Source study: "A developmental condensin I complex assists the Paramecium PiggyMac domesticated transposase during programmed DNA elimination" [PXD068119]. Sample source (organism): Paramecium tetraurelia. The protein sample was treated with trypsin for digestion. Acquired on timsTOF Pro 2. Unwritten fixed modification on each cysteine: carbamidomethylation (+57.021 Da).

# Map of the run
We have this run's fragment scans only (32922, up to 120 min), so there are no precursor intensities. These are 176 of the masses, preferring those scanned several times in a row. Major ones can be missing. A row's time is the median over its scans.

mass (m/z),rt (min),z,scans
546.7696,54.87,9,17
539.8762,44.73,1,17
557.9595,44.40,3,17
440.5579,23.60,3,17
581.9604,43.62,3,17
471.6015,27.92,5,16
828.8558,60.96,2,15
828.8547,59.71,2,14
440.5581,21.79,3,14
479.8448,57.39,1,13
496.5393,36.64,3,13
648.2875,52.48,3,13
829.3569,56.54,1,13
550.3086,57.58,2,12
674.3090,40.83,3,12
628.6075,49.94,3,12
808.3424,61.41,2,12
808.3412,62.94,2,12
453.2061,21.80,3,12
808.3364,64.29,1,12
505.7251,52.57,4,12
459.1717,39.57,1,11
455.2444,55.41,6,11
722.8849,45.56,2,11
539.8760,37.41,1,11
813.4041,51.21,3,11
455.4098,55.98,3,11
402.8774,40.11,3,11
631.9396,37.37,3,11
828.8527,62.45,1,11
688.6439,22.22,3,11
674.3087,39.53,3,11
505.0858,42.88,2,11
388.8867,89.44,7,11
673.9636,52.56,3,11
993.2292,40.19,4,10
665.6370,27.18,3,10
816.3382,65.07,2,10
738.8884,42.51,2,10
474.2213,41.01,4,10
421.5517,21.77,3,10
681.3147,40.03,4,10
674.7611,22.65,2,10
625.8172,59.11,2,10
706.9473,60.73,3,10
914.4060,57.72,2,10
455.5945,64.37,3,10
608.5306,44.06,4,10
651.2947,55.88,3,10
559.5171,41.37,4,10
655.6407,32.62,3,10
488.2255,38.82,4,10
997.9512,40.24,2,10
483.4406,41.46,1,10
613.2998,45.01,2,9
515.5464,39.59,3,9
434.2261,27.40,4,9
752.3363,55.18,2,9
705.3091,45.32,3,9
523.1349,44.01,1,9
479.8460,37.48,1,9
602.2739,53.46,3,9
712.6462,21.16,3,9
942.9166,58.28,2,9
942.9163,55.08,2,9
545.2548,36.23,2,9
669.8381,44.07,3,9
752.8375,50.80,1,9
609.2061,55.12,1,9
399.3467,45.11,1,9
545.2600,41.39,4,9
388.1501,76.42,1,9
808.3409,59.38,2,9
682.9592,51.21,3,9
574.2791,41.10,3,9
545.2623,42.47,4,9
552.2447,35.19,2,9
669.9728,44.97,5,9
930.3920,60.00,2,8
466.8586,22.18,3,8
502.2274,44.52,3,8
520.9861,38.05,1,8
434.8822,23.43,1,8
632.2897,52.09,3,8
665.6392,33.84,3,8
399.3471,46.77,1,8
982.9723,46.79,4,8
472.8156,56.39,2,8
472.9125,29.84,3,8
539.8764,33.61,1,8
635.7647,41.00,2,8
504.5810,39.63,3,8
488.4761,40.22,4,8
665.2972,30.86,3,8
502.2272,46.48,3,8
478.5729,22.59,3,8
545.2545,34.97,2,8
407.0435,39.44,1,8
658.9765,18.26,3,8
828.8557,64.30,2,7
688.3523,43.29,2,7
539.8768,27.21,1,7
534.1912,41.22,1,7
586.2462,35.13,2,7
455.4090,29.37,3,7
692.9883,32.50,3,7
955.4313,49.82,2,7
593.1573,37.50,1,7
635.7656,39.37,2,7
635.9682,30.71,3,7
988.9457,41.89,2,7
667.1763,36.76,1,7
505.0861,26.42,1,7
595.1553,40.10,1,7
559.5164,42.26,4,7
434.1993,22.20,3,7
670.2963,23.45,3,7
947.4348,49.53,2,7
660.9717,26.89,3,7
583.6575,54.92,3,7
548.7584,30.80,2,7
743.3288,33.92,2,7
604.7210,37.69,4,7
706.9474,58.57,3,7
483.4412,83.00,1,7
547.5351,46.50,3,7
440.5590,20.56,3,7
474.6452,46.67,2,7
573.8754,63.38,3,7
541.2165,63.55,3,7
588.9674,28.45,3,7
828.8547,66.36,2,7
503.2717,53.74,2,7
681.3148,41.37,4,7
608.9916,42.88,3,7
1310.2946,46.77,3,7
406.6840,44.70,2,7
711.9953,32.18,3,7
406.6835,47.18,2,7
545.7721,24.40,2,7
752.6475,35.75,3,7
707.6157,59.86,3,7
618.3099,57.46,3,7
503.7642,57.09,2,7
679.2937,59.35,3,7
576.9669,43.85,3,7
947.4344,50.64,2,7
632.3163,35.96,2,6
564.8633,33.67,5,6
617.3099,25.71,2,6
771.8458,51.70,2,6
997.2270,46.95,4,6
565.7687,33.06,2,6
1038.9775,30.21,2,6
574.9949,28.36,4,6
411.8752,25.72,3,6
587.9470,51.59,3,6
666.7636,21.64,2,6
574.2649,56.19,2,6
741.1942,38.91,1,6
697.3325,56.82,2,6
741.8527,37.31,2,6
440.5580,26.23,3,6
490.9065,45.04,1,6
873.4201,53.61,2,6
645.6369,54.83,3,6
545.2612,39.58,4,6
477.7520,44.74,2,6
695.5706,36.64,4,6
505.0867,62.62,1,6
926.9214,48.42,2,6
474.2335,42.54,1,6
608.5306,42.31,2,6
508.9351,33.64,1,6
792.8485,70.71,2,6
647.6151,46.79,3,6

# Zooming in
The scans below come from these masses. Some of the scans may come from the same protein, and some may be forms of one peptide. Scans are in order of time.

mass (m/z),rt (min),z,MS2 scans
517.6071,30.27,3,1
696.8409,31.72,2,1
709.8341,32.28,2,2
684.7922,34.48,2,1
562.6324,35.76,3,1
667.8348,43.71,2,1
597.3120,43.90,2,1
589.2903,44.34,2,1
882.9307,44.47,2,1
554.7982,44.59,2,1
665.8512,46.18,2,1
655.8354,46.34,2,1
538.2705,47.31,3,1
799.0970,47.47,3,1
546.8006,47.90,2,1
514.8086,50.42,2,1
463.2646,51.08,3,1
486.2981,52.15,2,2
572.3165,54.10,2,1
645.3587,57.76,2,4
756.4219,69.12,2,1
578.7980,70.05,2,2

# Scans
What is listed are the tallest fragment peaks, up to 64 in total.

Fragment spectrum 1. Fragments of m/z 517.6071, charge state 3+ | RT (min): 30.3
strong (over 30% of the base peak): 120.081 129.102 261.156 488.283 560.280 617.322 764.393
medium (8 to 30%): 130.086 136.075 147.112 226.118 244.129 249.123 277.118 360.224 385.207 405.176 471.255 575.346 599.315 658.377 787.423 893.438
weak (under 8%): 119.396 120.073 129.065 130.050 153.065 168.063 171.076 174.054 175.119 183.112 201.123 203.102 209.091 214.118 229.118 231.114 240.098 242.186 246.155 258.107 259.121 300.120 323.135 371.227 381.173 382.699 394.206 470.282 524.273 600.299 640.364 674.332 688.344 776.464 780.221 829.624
Shortlist:
1. IKEVSTEFEQVNK	confident
Explained peaks: y6+ 764.393 | imm. F 120.081 | y5+ 617.322 | y1-H2O+ 129.102 | y2+ 261.156 | y4+ 488.283 | b7+ 787.423 | y4-NH3+ 471.255 | y3+ 360.224 | int(EF-CO) 249.123 | y1+ 147.112 | int(FEQ) 405.176 | y2-NH3+ 244.129 | int(EF) 277.118 | y1-NH3+ 130.086 | y5-H2O+ 599.315 | b7-H2O++ 385.207 | b6+ 658.377 | y7+ 893.438 | int(EQ-H2O) 240.098 | b6-H2O+ 640.364 | int(EQ) 258.107 | b3+ 371.227 | y5-NH3+ 600.299 | int(VN) 214.118 | y6++ 382.699 | int(EV-CO) 201.123 | int(EV) 229.118 | b2+ 242.186

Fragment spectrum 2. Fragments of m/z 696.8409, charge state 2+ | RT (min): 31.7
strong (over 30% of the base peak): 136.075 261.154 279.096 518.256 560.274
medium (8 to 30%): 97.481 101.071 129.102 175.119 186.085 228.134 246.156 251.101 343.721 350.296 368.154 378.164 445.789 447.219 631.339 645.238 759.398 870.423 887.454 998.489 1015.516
Shortlist:
1. YDVQQQIAADNK	confident
Explained peaks: b2+ 279.096 | y5+ 518.256 | imm. Y 136.075 | y2+ 261.154 | y8-NH3+ 870.423 | y6+ 631.339 | y8+ 887.454 | y9-NH3+ 998.489 | y9+ 1015.516 | y4+ 447.219 | int(VQ) 228.134 | y7+ 759.398 | a2+ 251.101 | imm. Q 101.071 | b3+ 378.164 | y1-H2O+ 129.102

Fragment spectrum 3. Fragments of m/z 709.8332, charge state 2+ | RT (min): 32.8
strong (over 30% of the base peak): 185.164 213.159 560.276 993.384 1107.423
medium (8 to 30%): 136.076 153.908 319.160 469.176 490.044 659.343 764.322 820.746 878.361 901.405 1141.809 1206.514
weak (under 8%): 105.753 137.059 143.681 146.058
Shortlist:
1. VLVNDNGCDLDGK	confident
Explained peaks: a2+ 185.164 | y10+ 1107.423 | b2+ 213.159 | y9+ 993.384 | y11+ 1206.514 | y7+ 764.322 | y8+ 878.361 | y3+ 319.160

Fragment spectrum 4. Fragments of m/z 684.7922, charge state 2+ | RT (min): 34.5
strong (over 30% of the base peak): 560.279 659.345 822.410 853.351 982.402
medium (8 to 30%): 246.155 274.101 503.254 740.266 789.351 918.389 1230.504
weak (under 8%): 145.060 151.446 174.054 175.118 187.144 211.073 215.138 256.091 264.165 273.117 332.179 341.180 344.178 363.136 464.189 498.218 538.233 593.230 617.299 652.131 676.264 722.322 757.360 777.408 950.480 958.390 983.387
Shortlist:
1. GDTLELM(ox)ECER	confident
Explained peaks: y6+ 853.351 | y7+ 982.402 | y5+ 740.266 | y7-CH4SO+ 918.389 | y6-CH4SO+ 789.351 | b3+ 274.101 | int(LELM(ox)) 503.254 | y4+ 593.230 | y5-CH4SO+ 676.264 | y3+ 464.189 | b3-H2O+ 256.091 | b5-H2O+ 498.218 | y1+ 175.118 | int(TLE) 344.178 | a2+ 145.060

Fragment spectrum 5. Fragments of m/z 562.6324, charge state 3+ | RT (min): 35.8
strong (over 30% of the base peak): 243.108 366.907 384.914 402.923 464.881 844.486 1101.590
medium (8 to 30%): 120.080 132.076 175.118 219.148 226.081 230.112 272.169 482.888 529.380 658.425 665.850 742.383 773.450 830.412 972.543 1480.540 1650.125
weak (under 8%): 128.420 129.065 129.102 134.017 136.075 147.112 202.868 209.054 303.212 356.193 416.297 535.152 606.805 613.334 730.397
Shortlist:
1. NQITQEQADELIKR	confident
Explained peaks: b2+ 243.108 | y7+ 844.486 | y9+ 1101.590 | y6+ 773.450 | y11++ 665.850 | y1+ 175.118 | y8+ 972.543 | b2-NH3+ 226.081 | y5+ 658.425 | y4+ 529.380 | b3+ 356.193 | y3+ 416.297 | y2+ 303.212

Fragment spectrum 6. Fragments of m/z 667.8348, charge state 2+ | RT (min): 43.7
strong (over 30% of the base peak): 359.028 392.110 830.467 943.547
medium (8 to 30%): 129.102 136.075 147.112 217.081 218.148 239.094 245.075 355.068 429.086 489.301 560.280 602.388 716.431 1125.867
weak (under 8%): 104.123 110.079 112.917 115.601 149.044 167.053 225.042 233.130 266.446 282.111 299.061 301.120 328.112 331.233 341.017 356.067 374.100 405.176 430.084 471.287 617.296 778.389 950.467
Shortlist:
1. DEM(ox)INNLGTIAK	confident
Explained peaks: y8+ 830.467 | b3+ 392.110 | y9+ 943.547 | y5+ 489.301 | y2+ 218.148 | b2+ 245.075 | y1-H2O+ 129.102 | y1+ 147.112 | y7+ 716.431 | y6+ 602.388 | a2+ 217.081 | b3-H2O+ 374.100 | y3+ 331.233 | b3-CH4SO+ 328.112 | y5-H2O+ 471.287

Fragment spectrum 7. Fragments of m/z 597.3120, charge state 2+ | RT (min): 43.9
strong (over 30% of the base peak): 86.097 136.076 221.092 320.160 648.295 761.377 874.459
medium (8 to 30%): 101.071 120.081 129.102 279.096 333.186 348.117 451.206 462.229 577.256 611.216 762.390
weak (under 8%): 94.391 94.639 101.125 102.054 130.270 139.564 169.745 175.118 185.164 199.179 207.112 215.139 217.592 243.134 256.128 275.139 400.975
Shortlist:
1. YGVILADETGR	confident
Explained peaks: y7+ 761.377 | y8+ 874.459 | y6+ 648.295 | imm. L/I 86.097 | imm. Y 136.076 | b2+ 221.092 | b3+ 320.160 | y4+ 462.229 | y5+ 577.256 | y3+ 333.186 | y1+ 175.118 | imm. E 102.054

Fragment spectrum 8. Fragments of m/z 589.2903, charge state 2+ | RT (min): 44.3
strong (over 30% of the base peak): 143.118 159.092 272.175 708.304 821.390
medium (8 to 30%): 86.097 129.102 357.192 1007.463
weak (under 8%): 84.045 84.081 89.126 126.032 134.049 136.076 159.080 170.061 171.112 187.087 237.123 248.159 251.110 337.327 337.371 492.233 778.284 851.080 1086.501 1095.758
Shortlist:
1. GIWISEDETK	confident
Explained peaks: y6+ 708.304 | imm. W 159.092 | y7+ 821.390 | a2+ 143.118 | imm. L/I 86.097 | y8+ 1007.463 | b3+ 357.192 | y1-H2O+ 129.102 | y2+ 248.159 | b2+ 171.112 | imm. K-NH3 84.081 | y4+ 492.233 | imm. E-H2O 84.045

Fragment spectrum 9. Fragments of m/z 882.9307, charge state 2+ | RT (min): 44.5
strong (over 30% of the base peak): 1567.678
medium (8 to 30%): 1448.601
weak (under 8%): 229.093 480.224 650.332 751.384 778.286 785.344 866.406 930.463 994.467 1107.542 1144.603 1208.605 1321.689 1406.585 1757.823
Shortlist:
1. NNNTLTIQDTGIGM(ox)TR	confident
Explained peaks: y11+ 1208.605 | y10+ 1107.542 | y9+ 994.467 | y12+ 1321.689 | y9-CH4SO+ 930.463 | b2+ 229.093 | y8+ 866.406 | y11-CH4SO+ 1144.603 | y6+ 650.332 | y4+ 480.224 | y7+ 751.384

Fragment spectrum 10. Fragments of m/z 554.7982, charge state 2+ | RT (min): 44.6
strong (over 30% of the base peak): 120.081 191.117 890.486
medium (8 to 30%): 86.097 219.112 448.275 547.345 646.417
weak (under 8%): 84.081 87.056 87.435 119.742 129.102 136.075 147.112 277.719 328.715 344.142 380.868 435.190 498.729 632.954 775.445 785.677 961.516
Shortlist:
1. FADEVVSTIK	confident
Explained peaks: imm. F 120.081 | y8+ 890.486 | a2+ 191.117 | imm. L/I 86.097 | b2+ 219.112 | y5+ 547.345 | y4+ 448.275 | y6+ 646.417 | y7+ 775.445 | y1-H2O+ 129.102 | y9+ 961.516 | y1+ 147.112 | imm. K-NH3 84.081 | int(DEV) 344.142

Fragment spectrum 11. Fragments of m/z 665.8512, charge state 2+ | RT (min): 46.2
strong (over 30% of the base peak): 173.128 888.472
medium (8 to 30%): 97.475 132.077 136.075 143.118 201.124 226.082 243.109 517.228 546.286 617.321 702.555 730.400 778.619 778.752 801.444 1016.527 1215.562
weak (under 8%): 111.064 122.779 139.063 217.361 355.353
Shortlist:
1. SINQSALAEELR	confident
Explained peaks: y8+ 888.472 | a2+ 173.128 | y7+ 801.444 | y5+ 617.321 | y9+ 1016.527 | y4+ 546.286 | y6+ 730.400 | b2+ 201.124 | int(NQ) 243.109

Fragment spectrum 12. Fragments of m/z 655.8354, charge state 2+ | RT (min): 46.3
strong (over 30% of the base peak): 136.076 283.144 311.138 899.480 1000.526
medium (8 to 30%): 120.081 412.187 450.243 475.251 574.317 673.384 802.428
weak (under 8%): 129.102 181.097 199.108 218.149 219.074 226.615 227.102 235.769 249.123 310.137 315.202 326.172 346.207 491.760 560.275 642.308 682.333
Shortlist:
1. YFTPEVVEQAK	confident
Explained peaks: y8+ 899.480 | a2+ 283.144 | imm. Y 136.076 | b2+ 311.138 | y9+ 1000.526 | y6+ 673.384 | y8++ 450.243 | y7+ 802.428 | imm. F 120.081 | y5+ 574.317 | y4+ 475.251 | b3+ 412.187 | int(PEV) 326.172 | int(PE) 227.102 | int(PEVVEQ) 682.333 | y1-H2O+ 129.102 | y9-H2O++ 491.760 | int(FT) 249.123 | y3+ 346.207 | int(TP) 199.108 | int(TP-H2O) 181.097 | y2+ 218.149

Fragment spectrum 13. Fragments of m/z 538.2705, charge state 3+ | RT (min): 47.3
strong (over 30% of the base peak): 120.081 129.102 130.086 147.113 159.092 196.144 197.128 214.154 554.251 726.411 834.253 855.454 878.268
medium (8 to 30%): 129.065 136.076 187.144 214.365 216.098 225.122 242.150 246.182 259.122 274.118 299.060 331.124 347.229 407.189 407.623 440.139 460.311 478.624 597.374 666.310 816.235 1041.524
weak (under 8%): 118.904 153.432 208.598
Shortlist:
1. QLTNDWEEHLTVK	confident
Explained peaks: y7+ 855.454 | b5-H2O+ 554.251 | imm. W 159.092 | y1+ 147.113 | y6+ 726.411 | y1-H2O+ 129.102 | y1-NH3+ 130.086 | a2+ 214.154 | y8+ 1041.524 | y2+ 246.182 | y3+ 347.229 | int(TN) 216.098 | y5+ 597.374 | y4+ 460.311 | b2-NH3+ 225.122 | b2+ 242.150 | int(TND) 331.124

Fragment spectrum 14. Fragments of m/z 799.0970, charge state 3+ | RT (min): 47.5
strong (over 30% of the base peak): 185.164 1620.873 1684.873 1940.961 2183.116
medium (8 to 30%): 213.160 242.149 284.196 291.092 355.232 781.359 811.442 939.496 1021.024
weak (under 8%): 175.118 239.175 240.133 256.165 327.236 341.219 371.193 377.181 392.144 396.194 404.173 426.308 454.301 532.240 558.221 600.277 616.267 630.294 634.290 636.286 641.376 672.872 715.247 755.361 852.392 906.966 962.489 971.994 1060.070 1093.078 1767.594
Shortlist:
1. VIAAVEQPQDVM(ox)VVSSRPIGQR	probable
Explained peaks: y15+ 1684.873 | y15-CH4SO+ 1620.873 | y20+ 2183.116 | a2+ 185.164 | b3+ 284.196 | b4+ 355.232 | b2+ 213.160 | int(AAV) 242.149 | y18++ 1021.024 | int(IAA) 256.165 | y12++ 672.872 | y17-H2O++ 962.489 | a4+ 327.236 | b5+ 454.301 | a5+ 426.308 | y16++ 906.966 | int(AAVE) 371.193 | y1+ 175.118

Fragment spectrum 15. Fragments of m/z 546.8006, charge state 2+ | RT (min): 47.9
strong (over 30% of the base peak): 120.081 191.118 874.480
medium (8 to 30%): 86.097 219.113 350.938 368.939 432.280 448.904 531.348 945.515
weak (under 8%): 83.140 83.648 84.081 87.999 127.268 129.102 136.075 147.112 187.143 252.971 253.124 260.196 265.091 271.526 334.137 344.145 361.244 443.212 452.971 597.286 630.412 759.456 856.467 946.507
Shortlist:
1. FADEVVATIK	confident
Explained peaks: imm. F 120.081 | a2+ 191.118 | y8+ 874.480 | b2+ 219.113 | imm. L/I 86.097 | y5+ 531.348 | y9+ 945.515 | y4+ 432.280 | y7+ 759.456 | y6+ 630.412 | y3+ 361.244 | b3+ 334.137 | y8-H2O+ 856.467 | int(DEV) 344.145 | y1-H2O+ 129.102 | y1+ 147.112 | int(DEVV) 443.212 | y2+ 260.196 | imm. K-NH3 84.081

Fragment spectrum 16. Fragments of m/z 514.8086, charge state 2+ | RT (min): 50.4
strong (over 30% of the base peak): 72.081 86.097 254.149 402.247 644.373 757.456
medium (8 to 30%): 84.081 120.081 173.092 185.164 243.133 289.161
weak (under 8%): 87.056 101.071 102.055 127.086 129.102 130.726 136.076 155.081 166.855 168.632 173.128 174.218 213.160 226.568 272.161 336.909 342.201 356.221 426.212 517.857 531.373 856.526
Shortlist: no confident match

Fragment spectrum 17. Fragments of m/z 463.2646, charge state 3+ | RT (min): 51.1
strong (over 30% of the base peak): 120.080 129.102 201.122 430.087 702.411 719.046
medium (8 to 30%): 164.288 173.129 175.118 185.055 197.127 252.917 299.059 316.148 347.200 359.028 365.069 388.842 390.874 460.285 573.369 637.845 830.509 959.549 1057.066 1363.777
Shortlist:
1. LSDIEKEILTAR	confident
Explained peaks: y6+ 702.411 | b2+ 201.122 | y7+ 830.509 | y8+ 959.549 | y5+ 573.369 | y4+ 460.285 | y3+ 347.200 | y11++ 637.845 | a2+ 173.129 | y1+ 175.118 | b3+ 316.148

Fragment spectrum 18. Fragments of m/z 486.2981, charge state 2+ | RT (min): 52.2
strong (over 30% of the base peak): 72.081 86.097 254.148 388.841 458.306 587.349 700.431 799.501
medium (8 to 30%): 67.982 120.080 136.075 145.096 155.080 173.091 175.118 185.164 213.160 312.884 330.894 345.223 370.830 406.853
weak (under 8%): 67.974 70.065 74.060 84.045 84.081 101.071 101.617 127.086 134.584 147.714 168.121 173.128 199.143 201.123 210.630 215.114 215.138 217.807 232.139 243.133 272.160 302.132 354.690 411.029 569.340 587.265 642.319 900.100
Shortlist:
1. ATVIEIIGR	confident
Explained peaks: y6+ 700.431 | y5+ 587.349 | imm. V 72.081 | b3-H2O+ 254.148 | imm. L/I 86.097 | y7+ 799.501 | y4+ 458.306 | int(VI-CO) 185.164 | a2+ 145.096 | b2+ 173.091 | y1+ 175.118 | y3+ 345.223 | b2-H2O+ 155.080 | int(VI) 213.160 | y2+ 232.139 | int(TV-CO) 173.128 | int(IE-CO) 215.138 | int(IE) 243.133 | b3+ 272.160 | y5-H2O+ 569.340 | int(TV) 201.123 | y2-NH3+ 215.114 | imm. E-H2O 84.045 | imm. T 74.060

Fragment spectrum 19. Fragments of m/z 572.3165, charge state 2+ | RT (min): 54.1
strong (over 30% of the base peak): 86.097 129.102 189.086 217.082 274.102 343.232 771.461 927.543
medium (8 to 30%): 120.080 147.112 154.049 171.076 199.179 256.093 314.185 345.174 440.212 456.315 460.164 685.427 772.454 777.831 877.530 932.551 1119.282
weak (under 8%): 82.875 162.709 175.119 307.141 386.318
Shortlist:
1. SEGVSLDLPVK	confident
Explained peaks: y3+ 343.232 | a2+ 189.086 | y7+ 771.461 | imm. L/I 86.097 | b3+ 274.102 | y9+ 927.543 | b2+ 217.082 | y1-H2O+ 129.102 | y4+ 456.315 | y1+ 147.112 | b3-H2O+ 256.093

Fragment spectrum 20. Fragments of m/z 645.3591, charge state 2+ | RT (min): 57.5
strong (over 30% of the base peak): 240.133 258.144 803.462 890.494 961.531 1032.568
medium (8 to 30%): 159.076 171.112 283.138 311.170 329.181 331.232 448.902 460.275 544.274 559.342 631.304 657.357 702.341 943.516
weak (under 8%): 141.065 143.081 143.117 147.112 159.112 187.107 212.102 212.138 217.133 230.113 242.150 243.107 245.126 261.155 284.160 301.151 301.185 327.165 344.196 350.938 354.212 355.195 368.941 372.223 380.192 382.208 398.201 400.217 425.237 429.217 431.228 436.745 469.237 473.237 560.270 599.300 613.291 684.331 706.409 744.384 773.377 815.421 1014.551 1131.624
Shortlist:
1. ASVAASPFVEALK	confident
Explained peaks: y7+ 803.462 | y10+ 1032.568 | y9+ 961.531 | y8+ 890.494 | b3-H2O+ 240.133 | b3+ 258.144 | b4+ 329.181 | b2+ 159.076 | b4-H2O+ 311.170 | y4+ 460.275 | int(PFVEA) 544.274 | int(VA) 171.112 | y3+ 331.232 | y5+ 559.342 | y9-H2O+ 943.516 | int(PFVEAL) 657.357 | int(PFVE) 473.237 | int(VA-CO) 143.117 | b5-H2O+ 382.208 | int(SV-CO) 159.112 | int(PFV) 344.196 | y10-H2O+ 1014.551 | int(AAS) 230.113 | a4+ 301.185 | int(SV) 187.107 | int(PF) 245.126 | int(AA) 143.081 | y6+ 706.409 | y1+ 147.112 | b5+ 400.217 | int(VAA) 242.150 | int(AAS-H2O) 212.102 | a5+ 372.223 | y8-H2O++ 436.745 | b2-H2O+ 141.065 | int(SPFV) 431.228 | int(PF-CO) 217.133 | b6-H2O+ 469.237 | int(AASP) 327.165

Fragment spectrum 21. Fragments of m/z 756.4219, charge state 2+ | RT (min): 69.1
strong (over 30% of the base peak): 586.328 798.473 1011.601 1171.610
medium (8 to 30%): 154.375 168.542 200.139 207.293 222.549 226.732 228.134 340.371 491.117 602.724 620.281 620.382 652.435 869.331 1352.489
Shortlist:
1. NILCNVLVPVGASR	probable
Explained peaks: y6+ 586.328 | y8+ 798.473 | y10+ 1011.601 | y11+ 1171.610 | a2+ 200.139 | b2+ 228.134

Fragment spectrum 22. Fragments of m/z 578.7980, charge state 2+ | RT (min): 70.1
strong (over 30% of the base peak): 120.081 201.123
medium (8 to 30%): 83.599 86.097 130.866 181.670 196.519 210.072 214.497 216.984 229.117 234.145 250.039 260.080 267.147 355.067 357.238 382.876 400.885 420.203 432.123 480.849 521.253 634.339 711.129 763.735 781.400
Shortlist:
1. DIFFITGESK	confident
Explained peaks: a2+ 201.123 | imm. F 120.081 | y6+ 634.339 | b2+ 229.117 | y5+ 521.253 | y7+ 781.400 | y4+ 420.203 | y2+ 234.145 | imm. L/I 86.097

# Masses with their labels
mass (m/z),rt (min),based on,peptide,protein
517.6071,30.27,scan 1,IKEVSTEFEQVNK,Histidine kinase/HSP90-like ATPase domain-containing protein (A0BE04)
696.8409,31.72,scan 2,YDVQQQIAADNK,Uncharacterized protein (A0E9Z4)
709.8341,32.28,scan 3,VLVNDNGCDLDGK,Ketoreductase domain-containing protein (A0CR68)
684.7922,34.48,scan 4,GDTLELM(ox)ECER,"Chromosome undetermined scaffold_11, whole genome shotgun sequence (A0BII3)"
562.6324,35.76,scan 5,NQITQEQADELIKR,Phosphagen kinase C-terminal domain-containing protein (A0DI85)
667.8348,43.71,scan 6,DEM(ox)INNLGTIAK,Histidine kinase/HSP90-like ATPase domain-containing protein (A0BE04)
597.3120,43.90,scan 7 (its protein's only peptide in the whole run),YGVILADETGR,mannose-1-phosphate guanylyltransferase (A0CW37) (rests on one peptide)
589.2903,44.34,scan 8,GIWISEDETK,Phosphagen kinase C-terminal domain-containing protein (A0DI85)
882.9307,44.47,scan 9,NNNTLTIQDTGIGM(ox)TR,Histidine kinase/HSP90-like ATPase domain-containing protein (A0BE04)
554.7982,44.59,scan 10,FADEVVSTIK,a variant or close relative of Ketoreductase domain-containing protein (A0CR68)
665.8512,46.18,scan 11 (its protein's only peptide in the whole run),SINQSALAEELR,V-type proton ATPase subunit a (Q3SDD0) (rests on one peptide)
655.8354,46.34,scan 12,YFTPEVVEQAK,Phosphagen kinase C-terminal domain-containing protein (A0DI85)
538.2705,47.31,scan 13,QLTNDWEEHLTVK,Histidine kinase/HSP90-like ATPase domain-containing protein (A0BE04)
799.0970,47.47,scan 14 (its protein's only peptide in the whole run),VIAAVEQPQDVM(ox)VVSSRPIGQR,Small ribosomal subunit protein uS2 (A0DUX0) (rests on one peptide)
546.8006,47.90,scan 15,FADEVVATIK,Ketoreductase domain-containing protein (A0CR68)
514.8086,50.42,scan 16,no label,-
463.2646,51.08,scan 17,LSDIEKEILTAR,Uncharacterized protein (A0E9Z4)
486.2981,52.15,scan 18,ATVIEIIGR,"Chromosome undetermined scaffold_11, whole genome shotgun sequence (A0BII3)"
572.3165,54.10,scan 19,SEGVSLDLPVK,a variant or close relative of Ketoreductase domain-containing protein (A0CR68)
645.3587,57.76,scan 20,ASVAASPFVEALK,Histidine kinase/HSP90-like ATPase domain-containing protein (A0BE04)
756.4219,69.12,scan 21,NILCNVLVPVGASR,Ketoreductase domain-containing protein (A0CR68)
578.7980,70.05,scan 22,DIFFITGESK,Histidine kinase/HSP90-like ATPase domain-containing protein (A0BE04)

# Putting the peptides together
- Scans 1, 6, 9, 13, 20 and 22: 6 peptides of Histidine kinase/HSP90-like ATPase domain-containing protein (GSPATT00027802001, A0BE04). These scans cover residues 78-105, 256-268, 291-303 and 466-488 of its 708 residues.
- Scans 2 and 17: 2 peptides of Uncharacterized protein (GSPATT00024842001, A0E9Z4). These scans cover residues 147-158 and 203-214 of its 256 residues.
- Scans 3, 10, 15, 19 and 21: 5 peptides of Ketoreductase domain-containing protein (GSPATT00009600001, A0CR68) or of its close relatives.
- Scans 4 and 18: 2 peptides of Chromosome undetermined scaffold_11, whole genome shotgun sequence (GSPATT00003033001, A0BII3). These scans cover residues 13-21 and 53-63 of its 69 residues.
- Scans 5, 8 and 12: 3 peptides of Phosphagen kinase C-terminal domain-containing protein (GSPATT00017123001, A0DI85). These scans cover residues 45-55, 189-202 and 229-238 of its 388 residues.